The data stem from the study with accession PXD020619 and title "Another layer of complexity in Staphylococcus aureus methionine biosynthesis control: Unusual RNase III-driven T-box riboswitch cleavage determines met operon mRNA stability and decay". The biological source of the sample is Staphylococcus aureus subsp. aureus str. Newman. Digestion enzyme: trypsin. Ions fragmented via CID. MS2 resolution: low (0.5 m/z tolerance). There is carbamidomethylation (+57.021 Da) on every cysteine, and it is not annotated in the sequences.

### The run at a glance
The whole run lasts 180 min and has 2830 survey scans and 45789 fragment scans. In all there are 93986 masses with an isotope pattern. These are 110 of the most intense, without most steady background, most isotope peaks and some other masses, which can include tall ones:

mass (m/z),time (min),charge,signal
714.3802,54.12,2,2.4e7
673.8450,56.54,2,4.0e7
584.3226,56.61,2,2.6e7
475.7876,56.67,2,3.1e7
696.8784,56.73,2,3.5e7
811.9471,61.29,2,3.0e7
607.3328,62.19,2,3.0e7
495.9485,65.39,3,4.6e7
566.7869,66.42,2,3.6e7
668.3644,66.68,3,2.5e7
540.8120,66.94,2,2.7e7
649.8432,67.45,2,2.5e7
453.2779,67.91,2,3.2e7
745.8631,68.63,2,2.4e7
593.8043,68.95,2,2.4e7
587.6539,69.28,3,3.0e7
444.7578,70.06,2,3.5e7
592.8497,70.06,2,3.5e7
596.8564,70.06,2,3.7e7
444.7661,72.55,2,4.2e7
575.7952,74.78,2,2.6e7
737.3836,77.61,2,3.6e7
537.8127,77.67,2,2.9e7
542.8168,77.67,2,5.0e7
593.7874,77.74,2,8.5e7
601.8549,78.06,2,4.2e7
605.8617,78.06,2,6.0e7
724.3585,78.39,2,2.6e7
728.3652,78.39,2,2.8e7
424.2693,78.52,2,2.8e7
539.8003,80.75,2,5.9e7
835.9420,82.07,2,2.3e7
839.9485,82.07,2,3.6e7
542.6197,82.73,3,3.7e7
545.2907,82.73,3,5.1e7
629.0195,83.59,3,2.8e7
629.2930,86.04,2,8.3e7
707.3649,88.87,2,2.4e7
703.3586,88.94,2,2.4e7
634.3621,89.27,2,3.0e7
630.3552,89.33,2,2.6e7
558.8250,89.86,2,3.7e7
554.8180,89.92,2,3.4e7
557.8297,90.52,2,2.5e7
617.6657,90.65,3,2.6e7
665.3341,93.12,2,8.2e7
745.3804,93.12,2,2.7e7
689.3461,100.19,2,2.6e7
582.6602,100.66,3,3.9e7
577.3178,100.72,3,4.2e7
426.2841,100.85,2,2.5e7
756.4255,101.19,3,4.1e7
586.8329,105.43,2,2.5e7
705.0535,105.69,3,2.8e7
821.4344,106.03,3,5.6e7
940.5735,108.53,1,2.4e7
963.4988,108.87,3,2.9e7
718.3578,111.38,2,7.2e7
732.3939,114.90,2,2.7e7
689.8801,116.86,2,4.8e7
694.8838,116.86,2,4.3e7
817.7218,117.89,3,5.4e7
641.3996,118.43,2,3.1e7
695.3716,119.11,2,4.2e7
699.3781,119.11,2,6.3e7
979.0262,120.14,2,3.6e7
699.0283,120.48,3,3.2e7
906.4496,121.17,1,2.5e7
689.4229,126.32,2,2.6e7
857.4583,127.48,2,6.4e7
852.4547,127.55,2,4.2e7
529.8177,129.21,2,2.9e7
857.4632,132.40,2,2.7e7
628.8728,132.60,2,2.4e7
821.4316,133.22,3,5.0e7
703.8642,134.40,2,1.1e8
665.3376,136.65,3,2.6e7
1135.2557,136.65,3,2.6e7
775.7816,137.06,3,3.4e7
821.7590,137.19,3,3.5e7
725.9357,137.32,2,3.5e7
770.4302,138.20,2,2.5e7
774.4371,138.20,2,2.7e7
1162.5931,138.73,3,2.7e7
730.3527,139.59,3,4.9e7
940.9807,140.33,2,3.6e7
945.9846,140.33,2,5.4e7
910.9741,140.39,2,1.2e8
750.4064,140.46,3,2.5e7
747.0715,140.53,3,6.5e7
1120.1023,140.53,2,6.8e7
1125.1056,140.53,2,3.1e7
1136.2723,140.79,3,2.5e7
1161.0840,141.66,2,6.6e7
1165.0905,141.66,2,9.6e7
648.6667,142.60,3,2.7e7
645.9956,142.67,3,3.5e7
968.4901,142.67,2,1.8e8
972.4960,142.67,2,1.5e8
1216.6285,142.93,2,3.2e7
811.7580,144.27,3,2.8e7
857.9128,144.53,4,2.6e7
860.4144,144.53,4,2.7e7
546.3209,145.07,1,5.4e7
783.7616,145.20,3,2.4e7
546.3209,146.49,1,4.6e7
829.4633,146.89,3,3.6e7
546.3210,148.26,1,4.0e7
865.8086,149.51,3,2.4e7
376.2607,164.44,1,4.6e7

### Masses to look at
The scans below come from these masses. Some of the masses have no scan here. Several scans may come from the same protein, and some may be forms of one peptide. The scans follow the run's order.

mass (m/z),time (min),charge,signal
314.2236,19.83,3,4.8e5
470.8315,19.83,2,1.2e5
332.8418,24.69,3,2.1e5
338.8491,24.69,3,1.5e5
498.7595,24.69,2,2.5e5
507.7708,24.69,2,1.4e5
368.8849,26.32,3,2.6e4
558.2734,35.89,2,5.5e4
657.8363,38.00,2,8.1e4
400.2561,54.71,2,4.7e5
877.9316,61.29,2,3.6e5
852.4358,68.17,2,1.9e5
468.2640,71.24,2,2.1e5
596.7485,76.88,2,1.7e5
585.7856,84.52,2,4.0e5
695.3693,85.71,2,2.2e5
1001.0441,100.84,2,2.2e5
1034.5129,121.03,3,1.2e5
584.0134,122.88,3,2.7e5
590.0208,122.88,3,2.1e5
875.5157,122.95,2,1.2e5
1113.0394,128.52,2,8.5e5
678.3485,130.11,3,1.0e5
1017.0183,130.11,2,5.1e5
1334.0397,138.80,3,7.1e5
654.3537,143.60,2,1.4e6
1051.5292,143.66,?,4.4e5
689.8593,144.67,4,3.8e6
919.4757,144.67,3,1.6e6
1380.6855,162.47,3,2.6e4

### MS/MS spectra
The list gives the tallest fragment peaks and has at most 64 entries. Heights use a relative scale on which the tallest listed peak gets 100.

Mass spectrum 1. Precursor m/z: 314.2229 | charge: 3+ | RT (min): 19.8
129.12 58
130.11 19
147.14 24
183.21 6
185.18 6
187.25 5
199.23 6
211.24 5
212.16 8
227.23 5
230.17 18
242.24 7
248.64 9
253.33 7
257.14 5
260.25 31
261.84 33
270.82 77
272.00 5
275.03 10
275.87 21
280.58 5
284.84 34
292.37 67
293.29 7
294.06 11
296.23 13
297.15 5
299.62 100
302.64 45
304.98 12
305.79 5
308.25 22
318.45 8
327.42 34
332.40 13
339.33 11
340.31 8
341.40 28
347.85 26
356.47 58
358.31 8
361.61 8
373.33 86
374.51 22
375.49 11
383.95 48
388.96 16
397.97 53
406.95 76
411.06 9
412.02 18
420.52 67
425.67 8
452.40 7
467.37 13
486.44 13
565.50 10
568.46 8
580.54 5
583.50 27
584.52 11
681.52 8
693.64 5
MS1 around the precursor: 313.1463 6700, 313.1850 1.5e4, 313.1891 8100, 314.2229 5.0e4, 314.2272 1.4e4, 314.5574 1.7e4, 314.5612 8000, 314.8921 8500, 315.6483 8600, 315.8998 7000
Peak identities: 147.14 -> y1; 260.25 -> y2; 373.33 -> y3; 187.25 -> y3^2+; 486.44 -> y4; 583.50 -> y5; 292.37 -> y5^2+; 356.47 -> y6^2+; 420.52 -> y7^2+; 230.17 -> b2; 358.31 -> b3; 568.46 -> b5; 284.84 -> b5^2+; 681.52 -> b6; 341.40 -> b6^2+; 397.97 -> b7^2+; 129.12 -> y1-H2O; 242.24 -> y2-H2O; 212.16 -> b2-H2O; 275.87 -> b5-H2O^2+; 332.40 -> b6-H2O^2+; 388.96 -> b7-H2O^2+; 308.25 -> precursor-H2O^3+; 374.51 -> y3 M+1; 584.52 -> y5 M+1
Shortlist:
1. TKKPILLK (secure)

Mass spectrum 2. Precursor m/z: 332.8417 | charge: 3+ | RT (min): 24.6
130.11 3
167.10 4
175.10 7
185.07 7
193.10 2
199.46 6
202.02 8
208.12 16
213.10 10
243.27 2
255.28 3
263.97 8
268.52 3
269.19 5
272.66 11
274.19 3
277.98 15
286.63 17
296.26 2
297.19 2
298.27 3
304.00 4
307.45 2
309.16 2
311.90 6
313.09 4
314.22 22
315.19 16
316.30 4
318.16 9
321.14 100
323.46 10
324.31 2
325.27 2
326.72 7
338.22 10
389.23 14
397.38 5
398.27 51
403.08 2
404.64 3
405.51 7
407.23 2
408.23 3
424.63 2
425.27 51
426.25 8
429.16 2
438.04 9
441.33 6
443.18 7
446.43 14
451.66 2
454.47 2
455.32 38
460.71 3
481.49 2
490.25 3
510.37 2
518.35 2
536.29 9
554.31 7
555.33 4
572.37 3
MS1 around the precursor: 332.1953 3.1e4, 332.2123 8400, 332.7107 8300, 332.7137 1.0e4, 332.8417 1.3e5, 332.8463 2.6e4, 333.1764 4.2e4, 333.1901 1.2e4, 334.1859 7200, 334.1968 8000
Peak identities: 175.10 -> y1; 338.22 -> y2; 425.27 -> y3; 398.27 -> y6^2+; 455.32 -> y7^2+; 202.02 -> b2; 572.37 -> b5; 286.63 -> b5^2+; 408.23 -> y3-NH3; 536.29 -> y4-H2O; 389.23 -> y6-H2O^2+; 446.43 -> y7-H2O^2+; 185.07 -> b2-NH3; 213.10 -> y3^2+ or b4-H2O^2+; 277.98 -> y4^2+ or b5-H2O^2+; 321.14 -> y2-NH3 or b6-H2O^2+; 426.25 -> y3 M+1
Shortlist:
1. SNKLESYR (secure)

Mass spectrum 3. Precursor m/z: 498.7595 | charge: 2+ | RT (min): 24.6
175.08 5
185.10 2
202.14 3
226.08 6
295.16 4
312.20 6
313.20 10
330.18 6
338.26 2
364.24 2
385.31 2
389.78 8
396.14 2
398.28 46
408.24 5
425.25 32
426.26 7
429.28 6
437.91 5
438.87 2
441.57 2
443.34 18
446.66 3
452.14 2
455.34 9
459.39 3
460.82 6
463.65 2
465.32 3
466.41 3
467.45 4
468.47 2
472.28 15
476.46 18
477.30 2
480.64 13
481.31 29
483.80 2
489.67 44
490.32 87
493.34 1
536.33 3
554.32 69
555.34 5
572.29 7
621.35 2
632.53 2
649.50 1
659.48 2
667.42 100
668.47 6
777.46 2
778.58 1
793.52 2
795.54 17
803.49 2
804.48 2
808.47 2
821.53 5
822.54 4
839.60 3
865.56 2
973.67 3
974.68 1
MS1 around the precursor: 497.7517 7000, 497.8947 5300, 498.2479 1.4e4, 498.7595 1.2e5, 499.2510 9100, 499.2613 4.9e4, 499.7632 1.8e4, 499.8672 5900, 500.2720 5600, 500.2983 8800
Same neutral mass as scan 2, at another charge and at about the same time. The peaks in common include that scan's b2, b5, y1, y2, y3, y6^2+ and y7^2+.
Peak identities: 175.08 -> y1; 338.26 -> y2; 425.25 -> y3; 554.32 -> y4; 667.42 -> y5; 795.54 -> y6; 398.28 -> y6^2+; 455.34 -> y7^2+; 202.14 -> b2; 330.18 -> b3; 443.34 -> b4; 572.29 -> b5; 408.24 -> y3-NH3; 536.33 -> y4-H2O; 185.10 -> b2-NH3; 312.20 -> b3-H2O; 313.20 -> b3-NH3; 804.48 -> b7-H2O; 489.67 -> precursor-H2O^2+; 668.47 -> y5 M+1
Shortlist:
1. SNKLESYR (secure)

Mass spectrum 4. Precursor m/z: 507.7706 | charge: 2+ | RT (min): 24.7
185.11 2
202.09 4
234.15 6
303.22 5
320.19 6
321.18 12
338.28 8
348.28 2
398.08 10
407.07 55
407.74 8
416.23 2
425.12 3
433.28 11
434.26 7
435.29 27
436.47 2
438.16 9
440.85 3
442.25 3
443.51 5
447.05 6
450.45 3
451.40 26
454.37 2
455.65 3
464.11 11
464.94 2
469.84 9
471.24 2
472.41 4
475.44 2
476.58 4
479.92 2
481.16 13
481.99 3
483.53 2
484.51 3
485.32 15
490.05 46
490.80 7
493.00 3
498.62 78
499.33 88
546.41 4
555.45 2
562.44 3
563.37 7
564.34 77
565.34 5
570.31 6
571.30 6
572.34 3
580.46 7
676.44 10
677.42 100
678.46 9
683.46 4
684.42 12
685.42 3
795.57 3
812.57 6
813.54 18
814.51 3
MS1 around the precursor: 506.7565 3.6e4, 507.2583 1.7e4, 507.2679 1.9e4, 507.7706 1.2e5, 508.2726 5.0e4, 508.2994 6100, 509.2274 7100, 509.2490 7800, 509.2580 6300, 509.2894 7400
Peak identities: 348.28 -> y2; 435.29 -> y3; 564.34 -> y4; 677.42 -> y5; 813.54 -> y6; 202.09 -> b2; 338.28 -> b3; 451.40 -> b4; 580.46 -> b5; 546.41 -> y4-H2O; 795.57 -> y6-H2O; 320.19 -> b3-H2O; 321.18 -> b3-NH3; 433.28 -> b4-H2O; 562.44 -> b5-H2O; 563.37 -> b5-NH3; 812.57 -> b7-H2O; 407.07 -> y6^2+ or b7-H2O^2+; 498.62 -> precursor-H2O^2+; 436.47 -> y3 M+1; 565.34 -> y4 M+1; 678.46 -> y5 M+1; 814.51 -> y6 M+1
Shortlist:
1. SNK(+8.01)LESYR(+10.01) (secure)

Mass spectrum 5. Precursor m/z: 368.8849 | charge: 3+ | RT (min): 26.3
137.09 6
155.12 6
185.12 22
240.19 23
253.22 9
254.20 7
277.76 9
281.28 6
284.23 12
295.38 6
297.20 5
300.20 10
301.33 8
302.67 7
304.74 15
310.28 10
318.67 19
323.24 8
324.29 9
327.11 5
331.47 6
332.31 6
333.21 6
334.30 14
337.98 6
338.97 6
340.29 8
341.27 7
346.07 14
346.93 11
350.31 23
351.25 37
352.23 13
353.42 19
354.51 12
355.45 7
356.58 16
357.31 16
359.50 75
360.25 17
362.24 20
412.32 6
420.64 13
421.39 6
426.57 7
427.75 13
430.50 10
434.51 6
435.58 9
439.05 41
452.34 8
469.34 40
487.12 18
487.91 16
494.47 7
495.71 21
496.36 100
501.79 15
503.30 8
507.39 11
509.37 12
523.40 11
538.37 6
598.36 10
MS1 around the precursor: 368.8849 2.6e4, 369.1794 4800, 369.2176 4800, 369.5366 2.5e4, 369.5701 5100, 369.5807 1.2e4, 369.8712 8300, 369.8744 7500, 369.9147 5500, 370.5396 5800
Peak identities: 185.12 -> y1; 284.23 -> y2; 412.32 -> y3; 469.34 -> y4; 598.36 -> y5; 356.58 -> y6^2+; 439.05 -> y7^2+; 496.36 -> y8^2+; 507.39 -> b4; 318.67 -> b5^2+
Shortlist:
1. LNR(+10.01)IEGQVR(+10.01) (secure)

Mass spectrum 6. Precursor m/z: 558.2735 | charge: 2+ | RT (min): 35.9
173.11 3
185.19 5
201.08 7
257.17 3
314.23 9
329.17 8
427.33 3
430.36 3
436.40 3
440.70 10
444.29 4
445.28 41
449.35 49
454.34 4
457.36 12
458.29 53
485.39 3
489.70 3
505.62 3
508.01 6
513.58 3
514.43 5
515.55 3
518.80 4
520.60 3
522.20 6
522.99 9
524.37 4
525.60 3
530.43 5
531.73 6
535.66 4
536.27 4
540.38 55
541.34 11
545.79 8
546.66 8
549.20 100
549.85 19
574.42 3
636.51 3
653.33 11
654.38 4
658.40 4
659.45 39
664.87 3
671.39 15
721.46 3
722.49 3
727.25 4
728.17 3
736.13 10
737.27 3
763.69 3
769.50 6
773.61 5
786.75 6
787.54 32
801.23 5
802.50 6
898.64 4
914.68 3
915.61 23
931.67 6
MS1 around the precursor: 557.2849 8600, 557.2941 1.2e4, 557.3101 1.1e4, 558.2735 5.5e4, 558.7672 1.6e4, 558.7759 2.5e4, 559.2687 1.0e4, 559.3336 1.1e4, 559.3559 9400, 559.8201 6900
Peak identities: 185.19 -> y1; 314.23 -> y2; 445.28 -> y3; 659.45 -> y5; 787.54 -> y6; 915.61 -> y7; 458.29 -> y7^2+; 522.99 -> y8^2+; 201.08 -> b2; 329.17 -> b3; 457.36 -> b4; 671.39 -> b6; 802.50 -> b7; 931.67 -> b8; 427.33 -> y3-H2O; 769.50 -> y6-H2O; 449.35 -> y7-H2O^2+; 653.33 -> b6-H2O; 173.11 -> a2; 549.20 -> precursor-H2O^2+
Shortlist:
1. AEQQTIMER(+10.01) (secure)

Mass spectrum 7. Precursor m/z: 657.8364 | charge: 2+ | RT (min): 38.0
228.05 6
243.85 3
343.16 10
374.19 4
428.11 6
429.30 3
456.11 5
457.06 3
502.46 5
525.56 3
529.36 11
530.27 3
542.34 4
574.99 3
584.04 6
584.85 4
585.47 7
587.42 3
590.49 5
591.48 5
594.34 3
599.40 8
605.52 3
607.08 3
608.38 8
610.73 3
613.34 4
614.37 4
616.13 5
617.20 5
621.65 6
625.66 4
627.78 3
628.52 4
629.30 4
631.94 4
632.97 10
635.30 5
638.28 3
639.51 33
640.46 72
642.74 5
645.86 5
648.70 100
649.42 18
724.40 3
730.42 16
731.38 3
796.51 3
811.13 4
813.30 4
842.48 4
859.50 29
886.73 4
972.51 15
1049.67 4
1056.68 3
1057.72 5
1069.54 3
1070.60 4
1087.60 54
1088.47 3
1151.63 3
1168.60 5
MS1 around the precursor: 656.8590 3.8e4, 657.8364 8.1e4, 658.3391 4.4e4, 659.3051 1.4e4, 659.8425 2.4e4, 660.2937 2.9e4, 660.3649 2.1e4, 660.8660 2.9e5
Peak identities: 374.19 -> y3; 502.46 -> y4; 730.42 -> y6; 859.50 -> y7; 972.51 -> y8; 1087.60 -> y9; 343.16 -> b3; 585.47 -> b5; 1168.60 -> b10; 842.48 -> y7-NH3; 1069.54 -> y9-H2O; 1070.60 -> y9-NH3; 1151.63 -> b10-NH3; 648.70 -> precursor-H2O^2+; 731.38 -> y6 M+1; 1088.47 -> y9 M+1
Shortlist:
1. VQDIENNQNLK (secure)

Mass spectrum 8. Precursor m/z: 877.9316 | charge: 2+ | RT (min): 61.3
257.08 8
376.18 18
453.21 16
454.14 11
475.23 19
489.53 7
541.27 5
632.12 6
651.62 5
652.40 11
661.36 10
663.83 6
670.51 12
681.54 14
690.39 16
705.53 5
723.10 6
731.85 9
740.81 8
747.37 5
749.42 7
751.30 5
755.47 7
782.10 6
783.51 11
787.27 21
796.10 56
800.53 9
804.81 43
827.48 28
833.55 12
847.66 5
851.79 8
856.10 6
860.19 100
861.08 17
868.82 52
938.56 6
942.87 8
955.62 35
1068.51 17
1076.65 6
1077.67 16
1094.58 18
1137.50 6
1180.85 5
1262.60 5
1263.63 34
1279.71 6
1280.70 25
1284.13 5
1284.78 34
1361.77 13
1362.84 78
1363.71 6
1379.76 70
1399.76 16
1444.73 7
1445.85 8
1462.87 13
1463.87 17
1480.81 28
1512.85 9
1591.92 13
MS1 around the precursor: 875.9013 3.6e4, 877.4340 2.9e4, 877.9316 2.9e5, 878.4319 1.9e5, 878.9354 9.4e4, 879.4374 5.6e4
Peak identities: 376.18 -> y3; 475.23 -> y4; 661.36 -> y6; 827.48 -> y7; 955.62 -> y8; 1068.51 -> y9; 1284.78 -> y11; 1399.76 -> y12; 1512.85 -> y13; 800.53 -> b7; 1094.58 -> b9; 1280.70 -> b11; 1379.76 -> b12; 690.39 -> b12^2+; 1480.81 -> b13; 938.56 -> y8-NH3; 453.21 -> b4-H2O; 541.27 -> b5-NH3; 783.51 -> b7-NH3; 1076.65 -> b9-H2O; 1077.67 -> b9-NH3; 1262.60 -> b11-H2O; 1263.63 -> b11-NH3; 1361.77 -> b12-H2O; 1462.87 -> b13-H2O; 1591.92 -> b14-NH3; 796.10 -> b14-H2O^2+; 868.82 -> precursor-H2O^2+
Shortlist:
1. QNLDSEIQR(+10.01)GEVTQQ (secure)

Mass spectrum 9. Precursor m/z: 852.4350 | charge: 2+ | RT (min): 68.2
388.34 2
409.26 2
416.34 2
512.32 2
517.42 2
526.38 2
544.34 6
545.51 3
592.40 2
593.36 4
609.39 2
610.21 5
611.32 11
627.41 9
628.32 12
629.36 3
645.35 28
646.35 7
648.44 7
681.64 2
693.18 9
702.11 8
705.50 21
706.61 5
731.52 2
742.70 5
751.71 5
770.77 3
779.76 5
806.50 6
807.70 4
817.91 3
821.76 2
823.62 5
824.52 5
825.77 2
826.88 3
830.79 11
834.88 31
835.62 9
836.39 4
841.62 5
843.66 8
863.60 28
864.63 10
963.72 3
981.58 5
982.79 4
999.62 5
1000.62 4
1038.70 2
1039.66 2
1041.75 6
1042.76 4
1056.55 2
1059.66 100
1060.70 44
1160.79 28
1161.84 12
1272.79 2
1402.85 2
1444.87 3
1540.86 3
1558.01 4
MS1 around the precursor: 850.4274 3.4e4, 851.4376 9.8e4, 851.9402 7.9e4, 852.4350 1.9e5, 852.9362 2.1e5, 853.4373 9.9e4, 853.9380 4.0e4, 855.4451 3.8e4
Peak identities: 648.44 -> y5; 705.50 -> y6; 806.50 -> y7; 863.60 -> y8; 1059.66 -> y10; 1160.79 -> y11; 1402.85 -> y13; 702.11 -> y13^2+; 416.34 -> b4; 544.34 -> b5; 645.35 -> b6; 841.62 -> b8; 999.62 -> b10; 1056.55 -> b11; 1444.87 -> b14; 1041.75 -> y10-H2O; 693.18 -> y13-H2O^2+; 526.38 -> b5-H2O; 627.41 -> b6-H2O; 628.32 -> b6-NH3; 823.62 -> b8-H2O; 824.52 -> b8-NH3; 981.58 -> b10-H2O; 1038.70 -> b11-H2O; 1039.66 -> b11-NH3; 1540.86 -> b15-NH3; 843.66 -> precursor-H2O^2+; 545.51 -> b5 M+1; 629.36 -> b6-NH3 M+1; 646.35 -> b6 M+1; 706.61 -> y6 M+1; 864.63 -> y8 M+1; 1000.62 -> b10 M+1; 1042.76 -> y10-H2O M+1; 1060.70 -> y10 M+1; 1161.84 -> y11 M+1
Shortlist:
1. SDVNQTPVGTGPYQIK (secure)

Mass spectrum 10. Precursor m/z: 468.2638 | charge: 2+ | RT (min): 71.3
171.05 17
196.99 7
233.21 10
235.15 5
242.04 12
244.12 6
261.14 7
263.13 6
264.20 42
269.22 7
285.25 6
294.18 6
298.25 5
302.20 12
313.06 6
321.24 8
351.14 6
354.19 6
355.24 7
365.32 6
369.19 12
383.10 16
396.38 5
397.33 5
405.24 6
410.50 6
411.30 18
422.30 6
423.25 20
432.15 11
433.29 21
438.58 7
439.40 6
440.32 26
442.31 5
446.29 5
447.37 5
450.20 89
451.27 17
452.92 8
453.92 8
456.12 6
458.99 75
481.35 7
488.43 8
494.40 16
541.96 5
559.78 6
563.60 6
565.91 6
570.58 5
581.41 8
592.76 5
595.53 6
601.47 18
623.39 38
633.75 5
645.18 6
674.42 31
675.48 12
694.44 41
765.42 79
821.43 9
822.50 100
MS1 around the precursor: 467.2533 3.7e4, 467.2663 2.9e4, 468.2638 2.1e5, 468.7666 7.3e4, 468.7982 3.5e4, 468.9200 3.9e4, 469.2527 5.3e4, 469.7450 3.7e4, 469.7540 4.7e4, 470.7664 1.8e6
Peak identities: 294.18 -> y2; 494.40 -> y4; 623.39 -> y5; 694.44 -> y6; 765.42 -> y7; 822.50 -> y8; 171.05 -> b2; 442.31 -> b5; 285.25 -> a4; 458.99 -> precursor-H2O^2+
Shortlist:
1. IGAAESLFK (secure)

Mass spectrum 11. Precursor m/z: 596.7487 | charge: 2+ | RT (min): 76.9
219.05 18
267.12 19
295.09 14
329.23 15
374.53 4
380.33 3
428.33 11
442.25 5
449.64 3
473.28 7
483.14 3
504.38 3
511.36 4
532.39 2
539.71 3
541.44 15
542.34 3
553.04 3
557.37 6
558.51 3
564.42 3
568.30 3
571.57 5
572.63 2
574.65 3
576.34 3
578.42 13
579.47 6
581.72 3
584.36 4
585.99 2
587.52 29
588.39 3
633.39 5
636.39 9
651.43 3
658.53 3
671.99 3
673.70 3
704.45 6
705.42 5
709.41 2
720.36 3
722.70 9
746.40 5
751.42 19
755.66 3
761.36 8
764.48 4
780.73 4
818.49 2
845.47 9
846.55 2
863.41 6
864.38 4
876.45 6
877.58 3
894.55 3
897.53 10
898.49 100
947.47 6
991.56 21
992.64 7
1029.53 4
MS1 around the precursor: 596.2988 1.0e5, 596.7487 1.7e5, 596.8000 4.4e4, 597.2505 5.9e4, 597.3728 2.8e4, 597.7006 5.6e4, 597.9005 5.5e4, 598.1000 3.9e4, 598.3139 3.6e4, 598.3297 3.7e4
Peak identities: 473.28 -> y4; 636.39 -> y5; 751.42 -> y6; 898.49 -> y7; 1029.53 -> y8; 295.09 -> b2; 442.25 -> b3; 557.37 -> b4; 720.36 -> b5; 267.12 -> a2; 558.51 -> b4 M+1
Shortlist:
1. YMFDYSACK(+8.01) (secure)

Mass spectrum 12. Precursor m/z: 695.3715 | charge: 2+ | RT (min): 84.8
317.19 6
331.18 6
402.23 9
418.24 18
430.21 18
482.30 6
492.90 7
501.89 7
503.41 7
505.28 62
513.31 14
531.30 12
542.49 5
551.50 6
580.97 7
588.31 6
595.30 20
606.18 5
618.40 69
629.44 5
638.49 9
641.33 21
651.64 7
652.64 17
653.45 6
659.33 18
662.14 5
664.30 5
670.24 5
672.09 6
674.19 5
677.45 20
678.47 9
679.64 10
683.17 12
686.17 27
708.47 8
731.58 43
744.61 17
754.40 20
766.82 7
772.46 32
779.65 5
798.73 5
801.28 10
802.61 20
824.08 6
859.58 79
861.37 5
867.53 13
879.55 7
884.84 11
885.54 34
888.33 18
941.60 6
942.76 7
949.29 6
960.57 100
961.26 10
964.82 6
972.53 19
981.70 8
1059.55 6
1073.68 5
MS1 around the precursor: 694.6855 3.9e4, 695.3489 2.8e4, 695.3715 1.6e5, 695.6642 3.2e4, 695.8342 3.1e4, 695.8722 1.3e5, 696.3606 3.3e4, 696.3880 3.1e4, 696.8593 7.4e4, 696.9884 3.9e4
Peak identities: 331.18 -> y3; 418.24 -> y4; 505.28 -> y5; 618.40 -> y6; 731.58 -> y7; 802.61 -> y8; 859.58 -> y9; 960.57 -> y10; 1073.68 -> y11; 638.49 -> y13^2+; 317.19 -> b4; 430.21 -> b5; 531.30 -> b6; 588.31 -> b7; 659.33 -> b8; 772.46 -> b9; 885.54 -> b10; 972.53 -> b11; 1059.55 -> b12; 513.31 -> b6-H2O; 641.33 -> b8-H2O; 754.40 -> b9-H2O; 867.53 -> b10-H2O; 402.23 -> a5; 503.41 -> a6
Shortlist:
1. GGSDITGAIISSGVR (secure)

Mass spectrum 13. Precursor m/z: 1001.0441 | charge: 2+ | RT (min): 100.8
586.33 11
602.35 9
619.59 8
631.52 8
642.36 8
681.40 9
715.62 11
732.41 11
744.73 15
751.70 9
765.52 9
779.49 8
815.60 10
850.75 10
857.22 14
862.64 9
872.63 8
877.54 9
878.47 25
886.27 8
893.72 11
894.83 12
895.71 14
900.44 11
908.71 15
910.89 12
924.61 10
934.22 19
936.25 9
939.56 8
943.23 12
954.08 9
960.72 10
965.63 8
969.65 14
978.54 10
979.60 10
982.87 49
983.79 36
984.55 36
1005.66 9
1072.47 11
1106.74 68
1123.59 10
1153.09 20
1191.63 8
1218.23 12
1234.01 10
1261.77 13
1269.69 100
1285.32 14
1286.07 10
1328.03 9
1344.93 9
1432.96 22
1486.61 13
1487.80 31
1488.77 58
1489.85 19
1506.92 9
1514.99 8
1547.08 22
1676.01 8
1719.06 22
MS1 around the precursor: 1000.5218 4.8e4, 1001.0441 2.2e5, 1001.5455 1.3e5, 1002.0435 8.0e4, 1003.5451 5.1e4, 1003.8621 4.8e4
Peak identities: 908.71 -> y8; 1005.66 -> y9; 1106.74 -> y10; 1269.69 -> y11; 1432.96 -> y12; 1547.08 -> y13; 1676.01 -> y14; 732.41 -> b6; 895.71 -> b7; 1506.92 -> b13; 1719.06 -> b15; 886.27 -> y15-H2O^2+; 715.62 -> b6-NH3; 877.54 -> b7-H2O; 878.47 -> b7-NH3; 978.54 -> b8-H2O; 979.60 -> b8-NH3; 1488.77 -> b13-H2O
Shortlist:
1. IVLENYYTPNGEIVIQK(+8.01) (secure)

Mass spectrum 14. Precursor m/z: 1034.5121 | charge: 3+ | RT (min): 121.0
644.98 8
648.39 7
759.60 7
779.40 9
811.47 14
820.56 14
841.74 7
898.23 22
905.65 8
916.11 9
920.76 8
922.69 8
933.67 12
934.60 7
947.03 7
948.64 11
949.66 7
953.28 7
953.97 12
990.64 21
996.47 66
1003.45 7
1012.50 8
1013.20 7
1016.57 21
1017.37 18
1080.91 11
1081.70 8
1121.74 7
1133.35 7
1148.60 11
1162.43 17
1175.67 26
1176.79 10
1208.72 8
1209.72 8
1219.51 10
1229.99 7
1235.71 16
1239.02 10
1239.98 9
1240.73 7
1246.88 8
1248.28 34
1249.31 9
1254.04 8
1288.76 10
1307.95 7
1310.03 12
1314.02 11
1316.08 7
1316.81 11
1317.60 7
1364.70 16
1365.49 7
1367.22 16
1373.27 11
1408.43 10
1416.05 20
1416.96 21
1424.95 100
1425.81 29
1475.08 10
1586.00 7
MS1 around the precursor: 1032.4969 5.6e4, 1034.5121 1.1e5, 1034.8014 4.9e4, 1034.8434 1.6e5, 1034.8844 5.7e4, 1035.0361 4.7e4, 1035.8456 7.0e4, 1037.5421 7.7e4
Peak identities: 820.56 -> y7; 933.67 -> y8; 1175.67 -> y10; 1288.76 -> y11; 1080.91 -> y19^2+; 1162.43 -> y20^2+; 1219.51 -> y21^2+; 1248.28 -> y22^2+; 1373.27 -> y24^2+; 916.11 -> y24^3+; 996.47 -> y27^3+; 779.40 -> b8; 1586.00 -> b15; 1367.22 -> b25^2+; 1424.95 -> b26^2+; 1240.73 -> b12-NH3; 934.60 -> y8 M+1; 1176.79 -> y10 M+1
Shortlist:
1. DGAINK(+8.01)GDYNNSNVDDLINQLNHTVDVK(+8.01) (secure)

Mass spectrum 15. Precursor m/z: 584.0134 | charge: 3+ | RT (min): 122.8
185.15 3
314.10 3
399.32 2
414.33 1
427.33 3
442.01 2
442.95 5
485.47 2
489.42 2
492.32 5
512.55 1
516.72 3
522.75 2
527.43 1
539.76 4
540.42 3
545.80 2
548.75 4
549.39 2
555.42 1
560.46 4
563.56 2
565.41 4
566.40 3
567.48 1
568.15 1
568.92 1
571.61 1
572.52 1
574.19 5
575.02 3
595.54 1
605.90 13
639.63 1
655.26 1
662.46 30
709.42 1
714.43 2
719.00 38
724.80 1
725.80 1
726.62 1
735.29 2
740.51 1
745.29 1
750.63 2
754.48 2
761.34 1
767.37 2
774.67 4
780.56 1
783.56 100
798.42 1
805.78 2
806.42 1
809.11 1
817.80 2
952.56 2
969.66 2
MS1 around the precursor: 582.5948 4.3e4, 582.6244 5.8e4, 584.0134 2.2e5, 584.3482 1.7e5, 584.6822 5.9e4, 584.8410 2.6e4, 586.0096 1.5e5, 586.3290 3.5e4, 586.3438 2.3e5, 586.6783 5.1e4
Peak identities: 714.43 -> y6; 442.95 -> y8^2+; 492.32 -> y9^2+; 605.90 -> y11^2+; 662.46 -> y12^2+; 719.00 -> y13^2+; 783.56 -> y14^2+; 185.15 -> b2; 314.10 -> b3; 427.33 -> b4; 540.42 -> b5; 485.47 -> y4-H2O
Shortlist:
1. ALEILNLVGLPNAEKR (secure)

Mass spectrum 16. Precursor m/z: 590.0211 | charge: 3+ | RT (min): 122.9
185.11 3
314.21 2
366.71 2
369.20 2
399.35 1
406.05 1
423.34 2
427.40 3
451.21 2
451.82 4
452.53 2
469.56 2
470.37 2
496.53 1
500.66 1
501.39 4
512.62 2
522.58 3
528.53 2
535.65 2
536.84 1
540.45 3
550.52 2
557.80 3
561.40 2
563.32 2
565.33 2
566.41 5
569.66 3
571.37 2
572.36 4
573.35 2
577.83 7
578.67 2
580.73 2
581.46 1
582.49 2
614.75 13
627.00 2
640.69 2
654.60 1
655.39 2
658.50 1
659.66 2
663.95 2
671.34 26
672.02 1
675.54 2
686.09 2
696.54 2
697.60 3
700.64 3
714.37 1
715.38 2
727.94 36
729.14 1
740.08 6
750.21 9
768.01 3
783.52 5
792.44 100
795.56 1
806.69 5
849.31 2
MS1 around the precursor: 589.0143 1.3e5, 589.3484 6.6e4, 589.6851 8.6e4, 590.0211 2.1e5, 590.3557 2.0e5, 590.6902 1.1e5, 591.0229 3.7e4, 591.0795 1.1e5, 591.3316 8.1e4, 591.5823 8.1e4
Compared with scan 15, this peptide measures about 18.02 Da heavier. The peaks in common include scan 15's b3, b4 and b5. Moved by the same mass, divided by the ion's charge: that scan's y8^2+ to 451.82, y9^2+ to 501.39, y11^2+ to 614.75, y12^2+ to 671.34, y13^2+ to 727.94.
Peak identities: 451.82 -> y8^2+; 501.39 -> y9^2+; 614.75 -> y11^2+; 671.34 -> y12^2+; 727.94 -> y13^2+; 314.21 -> b3; 427.40 -> b4; 540.45 -> b5; 792.44 -> y14^2+ or b15^2+
Shortlist:
1. ALEILNLVGLPNAEK(+8.01)R(+10.01) (secure)

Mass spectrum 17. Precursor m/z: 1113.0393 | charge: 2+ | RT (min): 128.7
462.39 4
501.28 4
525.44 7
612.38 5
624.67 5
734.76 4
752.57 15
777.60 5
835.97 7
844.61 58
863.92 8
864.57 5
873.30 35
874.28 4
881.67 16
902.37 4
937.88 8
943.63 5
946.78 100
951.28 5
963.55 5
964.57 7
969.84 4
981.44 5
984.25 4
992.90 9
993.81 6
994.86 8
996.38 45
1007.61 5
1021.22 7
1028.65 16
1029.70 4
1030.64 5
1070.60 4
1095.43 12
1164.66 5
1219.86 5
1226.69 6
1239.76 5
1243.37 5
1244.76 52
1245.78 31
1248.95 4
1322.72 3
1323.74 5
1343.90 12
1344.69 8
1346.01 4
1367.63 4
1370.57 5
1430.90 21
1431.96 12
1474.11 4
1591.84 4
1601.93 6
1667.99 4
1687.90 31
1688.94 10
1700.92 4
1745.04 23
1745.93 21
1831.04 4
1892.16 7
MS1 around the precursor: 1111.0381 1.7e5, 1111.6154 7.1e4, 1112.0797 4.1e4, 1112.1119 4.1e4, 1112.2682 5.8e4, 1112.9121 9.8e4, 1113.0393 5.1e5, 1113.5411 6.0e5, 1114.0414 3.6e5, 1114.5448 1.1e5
Peak identities: 525.44 -> y5; 752.57 -> y7; 881.67 -> y8; 1028.65 -> y9; 1244.76 -> y11; 1343.90 -> y12; 1430.90 -> y13; 1687.90 -> y15; 844.61 -> y15^2+; 1745.04 -> y16; 873.30 -> y16^2+; 1892.16 -> y17; 946.78 -> y17^2+; 996.38 -> y18^2+; 981.44 -> b9; 1344.69 -> b12; 1601.93 -> b14; 1700.92 -> b15; 1226.69 -> y11-H2O; 777.60 -> b7-H2O; 963.55 -> b9-H2O; 964.57 -> b9-NH3; 1029.70 -> y9 M+1; 1245.78 -> y11 M+1; 1431.96 -> y13 M+1; 1688.94 -> y15 M+1; 1745.93 -> y16 M+1
Shortlist:
1. SFVFGPCSVESFEQVEAVAK(+8.01) (secure)

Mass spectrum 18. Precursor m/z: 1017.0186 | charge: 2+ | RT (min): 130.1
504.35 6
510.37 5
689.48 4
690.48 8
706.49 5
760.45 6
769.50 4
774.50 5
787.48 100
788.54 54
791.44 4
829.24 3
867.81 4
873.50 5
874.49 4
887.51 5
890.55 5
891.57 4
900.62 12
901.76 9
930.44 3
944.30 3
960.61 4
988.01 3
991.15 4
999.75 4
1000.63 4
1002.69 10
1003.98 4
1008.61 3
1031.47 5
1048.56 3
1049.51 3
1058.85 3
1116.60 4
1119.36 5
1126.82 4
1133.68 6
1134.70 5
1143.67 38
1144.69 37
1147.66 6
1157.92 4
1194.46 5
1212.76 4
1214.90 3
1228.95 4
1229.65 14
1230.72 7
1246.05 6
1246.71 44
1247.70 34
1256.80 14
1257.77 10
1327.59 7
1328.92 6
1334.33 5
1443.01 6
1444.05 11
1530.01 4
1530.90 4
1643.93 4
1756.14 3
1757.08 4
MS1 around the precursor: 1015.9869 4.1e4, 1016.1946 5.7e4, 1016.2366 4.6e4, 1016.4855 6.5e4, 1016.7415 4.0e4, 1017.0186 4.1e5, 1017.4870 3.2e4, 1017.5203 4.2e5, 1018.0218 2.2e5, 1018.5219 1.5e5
Peak identities: 504.35 -> y4; 690.48 -> y6; 787.48 -> y7; 900.62 -> y8; 1143.67 -> y10; 1256.80 -> y11; 706.49 -> b6; 890.55 -> b8; 1133.68 -> b10; 1246.71 -> b11; 769.50 -> y7-H2O; 689.48 -> b6-NH3; 760.45 -> b7-NH3; 873.50 -> b8-NH3; 1116.60 -> b10-NH3; 1229.65 -> b11-NH3; 788.54 -> y7 M+1; 1134.70 -> b10 M+1; 1230.72 -> b11-NH3 M+1; 1247.70 -> b11 M+1; 1257.77 -> y11 M+1
Shortlist:
1. VVDNYDAIENIPGELIMK (secure)

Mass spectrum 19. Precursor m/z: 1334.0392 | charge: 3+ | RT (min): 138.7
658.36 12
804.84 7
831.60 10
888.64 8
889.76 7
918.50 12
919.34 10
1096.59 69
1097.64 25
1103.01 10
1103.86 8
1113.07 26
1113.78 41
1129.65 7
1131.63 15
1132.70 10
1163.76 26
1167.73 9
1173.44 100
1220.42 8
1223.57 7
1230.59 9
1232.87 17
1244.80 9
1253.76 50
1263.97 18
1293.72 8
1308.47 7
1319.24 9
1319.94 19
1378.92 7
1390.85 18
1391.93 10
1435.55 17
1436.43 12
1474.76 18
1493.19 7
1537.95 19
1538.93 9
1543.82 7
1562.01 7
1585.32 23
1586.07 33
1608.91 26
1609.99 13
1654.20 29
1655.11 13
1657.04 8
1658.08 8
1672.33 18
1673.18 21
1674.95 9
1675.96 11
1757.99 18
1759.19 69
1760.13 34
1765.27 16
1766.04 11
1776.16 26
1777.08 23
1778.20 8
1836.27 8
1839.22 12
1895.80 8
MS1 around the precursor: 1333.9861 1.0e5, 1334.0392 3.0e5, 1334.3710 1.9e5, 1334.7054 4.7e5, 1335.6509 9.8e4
Peak identities: 658.36 -> y6; 1096.59 -> y10; 1232.87 -> y11; 1319.94 -> y12; 1390.85 -> y13; 1537.95 -> y14; 1608.91 -> y15; 1836.27 -> y18; 918.50 -> y18^2+; 1113.07 -> y21^2+; 1163.76 -> y22^2+; 1220.42 -> y23^2+; 1378.92 -> y26^2+; 1435.55 -> y27^2+; 1493.19 -> y28^2+; 1585.32 -> y30^2+; 1654.20 -> y31^2+; 1759.19 -> y33^2+; 1173.44 -> y33^3+; 1253.76 -> y36^3+; 831.60 -> b8; 1131.63 -> b11; 1244.80 -> b12; 1474.76 -> b14; 1562.01 -> b15; 1674.95 -> b16; 1776.16 -> b17; 1672.33 -> b32^2+; 1765.27 -> b34^2+; 1543.82 -> b15-H2O; 1657.04 -> b16-H2O; 1757.99 -> b17-H2O; 1263.97 -> y24^2+ or b36^3+; 1097.64 -> y10 M+1; 1132.70 -> b11 M+1; 1391.93 -> y13 M+1; 1538.93 -> y14 M+1; 1609.99 -> y15 M+1; 1658.08 -> b16-H2O M+1; 1675.96 -> b16 M+1; 1777.08 -> b17 M+1
Shortlist:
1. LEAGLPLHGQDLTESITPYEGGIAFASK(+8.01)PLIDADFIGK(+8.01) (secure)

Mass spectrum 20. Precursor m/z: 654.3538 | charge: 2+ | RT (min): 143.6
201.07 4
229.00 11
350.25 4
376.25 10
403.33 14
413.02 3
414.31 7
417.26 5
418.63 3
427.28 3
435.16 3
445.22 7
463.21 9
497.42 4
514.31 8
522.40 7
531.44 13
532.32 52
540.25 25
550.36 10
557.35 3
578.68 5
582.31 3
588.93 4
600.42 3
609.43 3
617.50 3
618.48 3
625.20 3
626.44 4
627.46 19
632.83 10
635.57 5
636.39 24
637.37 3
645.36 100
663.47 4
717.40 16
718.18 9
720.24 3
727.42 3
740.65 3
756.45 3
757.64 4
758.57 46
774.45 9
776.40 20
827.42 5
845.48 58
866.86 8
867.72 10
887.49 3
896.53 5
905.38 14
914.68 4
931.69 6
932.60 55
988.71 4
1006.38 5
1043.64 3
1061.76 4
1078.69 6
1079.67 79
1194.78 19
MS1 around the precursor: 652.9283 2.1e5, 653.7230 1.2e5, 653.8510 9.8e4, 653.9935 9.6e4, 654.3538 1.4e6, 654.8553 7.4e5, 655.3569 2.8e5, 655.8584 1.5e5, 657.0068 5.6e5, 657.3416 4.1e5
Peak identities: 403.33 -> y3; 532.32 -> y4; 758.57 -> y6; 845.48 -> y7; 932.60 -> y8; 1079.67 -> y9; 540.25 -> y9^2+; 1194.78 -> y10; 229.00 -> b2; 376.25 -> b3; 463.21 -> b4; 550.36 -> b5; 663.47 -> b6; 776.40 -> b7; 905.38 -> b8; 1006.38 -> b9; 514.31 -> y4-H2O; 627.46 -> y5-H2O; 827.42 -> y7-H2O; 914.68 -> y8-H2O; 1061.76 -> y9-H2O; 531.44 -> y9-H2O^2+; 445.22 -> b4-H2O; 887.49 -> b8-H2O; 201.07 -> a2; 435.16 -> a4; 522.40 -> a5
Shortlist:
1. IDFSSILETFK(+8.01) (secure)

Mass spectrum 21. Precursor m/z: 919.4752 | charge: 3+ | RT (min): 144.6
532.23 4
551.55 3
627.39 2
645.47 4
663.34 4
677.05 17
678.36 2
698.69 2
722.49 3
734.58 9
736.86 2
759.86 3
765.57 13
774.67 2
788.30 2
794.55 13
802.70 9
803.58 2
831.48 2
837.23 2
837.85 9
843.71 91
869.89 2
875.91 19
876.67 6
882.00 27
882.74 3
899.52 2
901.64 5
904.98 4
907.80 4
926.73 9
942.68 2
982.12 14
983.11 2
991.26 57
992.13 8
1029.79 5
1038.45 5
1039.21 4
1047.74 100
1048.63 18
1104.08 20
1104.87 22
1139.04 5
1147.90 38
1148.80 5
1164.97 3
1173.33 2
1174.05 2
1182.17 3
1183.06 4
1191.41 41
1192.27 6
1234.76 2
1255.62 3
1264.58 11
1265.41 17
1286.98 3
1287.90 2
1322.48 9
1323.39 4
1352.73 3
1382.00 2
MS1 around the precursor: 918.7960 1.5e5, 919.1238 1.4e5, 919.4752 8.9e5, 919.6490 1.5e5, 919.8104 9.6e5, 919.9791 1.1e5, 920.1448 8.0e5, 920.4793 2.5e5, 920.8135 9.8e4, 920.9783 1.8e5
Peak identities: 551.55 -> y4; 1352.73 -> y11; 677.05 -> y11^2+; 734.58 -> y12^2+; 802.70 -> y13^2+; 875.91 -> y14^2+; 926.73 -> y15^2+; 991.26 -> y16^2+; 1047.74 -> y17^2+; 1147.90 -> y19^2+; 765.57 -> y19^3+; 1191.41 -> y20^2+; 1264.58 -> y21^2+; 843.71 -> y21^3+; 1322.48 -> y22^2+; 882.00 -> y22^3+; 982.12 -> y16-H2O^2+; 532.23 -> b5-H2O
Shortlist:
1. IDFSSILETFK(+8.01)DSLSQEQEVTR(+10.01)R(+10.01) (secure)

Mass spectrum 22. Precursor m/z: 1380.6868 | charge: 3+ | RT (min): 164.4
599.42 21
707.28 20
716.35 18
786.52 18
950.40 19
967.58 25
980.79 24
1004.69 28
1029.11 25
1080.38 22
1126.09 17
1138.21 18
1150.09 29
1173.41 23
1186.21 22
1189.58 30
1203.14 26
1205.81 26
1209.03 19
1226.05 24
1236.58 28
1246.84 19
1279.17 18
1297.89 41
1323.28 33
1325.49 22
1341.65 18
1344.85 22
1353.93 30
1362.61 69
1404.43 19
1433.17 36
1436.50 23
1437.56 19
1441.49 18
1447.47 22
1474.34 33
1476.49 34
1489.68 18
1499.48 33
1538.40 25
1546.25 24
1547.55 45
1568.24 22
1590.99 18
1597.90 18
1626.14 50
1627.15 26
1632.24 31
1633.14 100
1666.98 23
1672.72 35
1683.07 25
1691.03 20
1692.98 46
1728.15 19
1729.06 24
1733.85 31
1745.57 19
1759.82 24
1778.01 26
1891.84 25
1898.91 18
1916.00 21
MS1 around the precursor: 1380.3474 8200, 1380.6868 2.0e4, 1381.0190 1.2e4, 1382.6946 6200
Peak identities: none
Shortlist: no reliable match

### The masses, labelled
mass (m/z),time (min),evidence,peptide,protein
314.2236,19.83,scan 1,TKKPILLK,DAHP synthetase-chorismate mutase (A0A0H3K927)
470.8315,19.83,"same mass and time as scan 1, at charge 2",TKKPILLK,DAHP synthetase-chorismate mutase (A0A0H3K927)
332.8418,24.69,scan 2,SNKLESYR,DAHP synthetase-chorismate mutase (A0A0H3K927)
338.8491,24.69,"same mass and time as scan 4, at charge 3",SNK(+8.01)LESYR(+10.01),DAHP synthetase-chorismate mutase (A0A0H3K927)
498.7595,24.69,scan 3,SNKLESYR,DAHP synthetase-chorismate mutase (A0A0H3K927)
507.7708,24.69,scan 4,SNK(+8.01)LESYR(+10.01),DAHP synthetase-chorismate mutase (A0A0H3K927)
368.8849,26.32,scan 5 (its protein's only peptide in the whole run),LNR(+10.01)IEGQVR(+10.01),Cytosolic protein (A0A0H3K9R5) (rests on one peptide)
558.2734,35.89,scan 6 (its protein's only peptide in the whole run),AEQQTIMER(+10.01),Uncharacterized protein (A0A0H3KH13) (rests on one peptide)
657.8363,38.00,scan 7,VQDIENNQNLK,"ABC transporter, substrate-binding protein (A0A0H3KDN6)"
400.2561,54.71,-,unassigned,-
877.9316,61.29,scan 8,QNLDSEIQR(+10.01)GEVTQQ,Uncharacterized protein (A0A0H3KJ09)
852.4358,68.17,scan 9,SDVNQTPVGTGPYQIK,"ABC transporter, substrate-binding protein (A0A0H3KDN6)"
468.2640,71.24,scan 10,IGAAESLFK,"ABC transporter, substrate-binding protein (A0A0H3KDN6)"
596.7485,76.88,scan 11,YMFDYSACK(+8.01),Uncharacterized protein (A0A0H3KJ09)
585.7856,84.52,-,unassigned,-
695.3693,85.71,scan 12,GGSDITGAIISSGVR,thrA
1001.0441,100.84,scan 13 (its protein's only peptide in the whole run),IVLENYYTPNGEIVIQK(+8.01),Uncharacterized protein (A0A0H3K768) (rests on one peptide)
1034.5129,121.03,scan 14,DGAINK(+8.01)GDYNNSNVDDLINQLNHTVDVK(+8.01),"ABC transporter, substrate-binding protein (A0A0H3KDN6)"
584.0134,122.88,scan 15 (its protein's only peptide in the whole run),ALEILNLVGLPNAEKR,oppD (rests on one peptide)
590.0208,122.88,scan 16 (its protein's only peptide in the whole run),ALEILNLVGLPNAEK(+8.01)R(+10.01),oppD (rests on one peptide)
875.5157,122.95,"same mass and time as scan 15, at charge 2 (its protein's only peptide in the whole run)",ALEILNLVGLPNAEKR,oppD (rests on one peptide)
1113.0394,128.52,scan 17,SFVFGPCSVESFEQVEAVAK(+8.01),DAHP synthetase-chorismate mutase (A0A0H3K927)
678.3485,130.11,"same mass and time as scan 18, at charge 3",VVDNYDAIENIPGELIMK,"Hydrolase, haloacid dehalogenase-like protein (A0A0H3KEM4)"
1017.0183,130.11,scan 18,VVDNYDAIENIPGELIMK,"Hydrolase, haloacid dehalogenase-like protein (A0A0H3KEM4)"
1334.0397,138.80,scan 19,LEAGLPLHGQDLTESITPYEGGIAFASK(+8.01)PLIDADFIGK(+8.01),gcvT
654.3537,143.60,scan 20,IDFSSILETFK(+8.01),ftnA
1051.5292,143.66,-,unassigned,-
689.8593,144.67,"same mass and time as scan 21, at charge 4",IDFSSILETFK(+8.01)DSLSQEQEVTR(+10.01)R(+10.01),ftnA
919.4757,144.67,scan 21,IDFSSILETFK(+8.01)DSLSQEQEVTR(+10.01)R(+10.01),ftnA
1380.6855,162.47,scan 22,unassigned,-

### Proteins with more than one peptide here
- Scans 1, 2, 3, 4 and 17: 3 peptides of DAHP synthetase-chorismate mutase (NWMN_1630, A0A0H3K927). These scans cover residues 2-9, 120-139 and 224-231 of its 363 residues.
- Scans 7, 9, 10 and 14: 4 peptides of ABC transporter, substrate-binding protein (NWMN_0173, A0A0H3KDN6). These scans cover residues 51-59, 162-177, 234-244 and 408-435 of its 491 residues.
- Scans 8 and 11: 2 peptides of Uncharacterized protein (NWMN_2484, A0A0H3KJ09). These scans cover residues 33-41 and 84-98 of its 98 residues.
- Scans 20 and 21: 2 peptides of Bacterial non-heme ferritin (ftnA, Q99SZ3). These scans cover residues 78-100 of its 166 residues.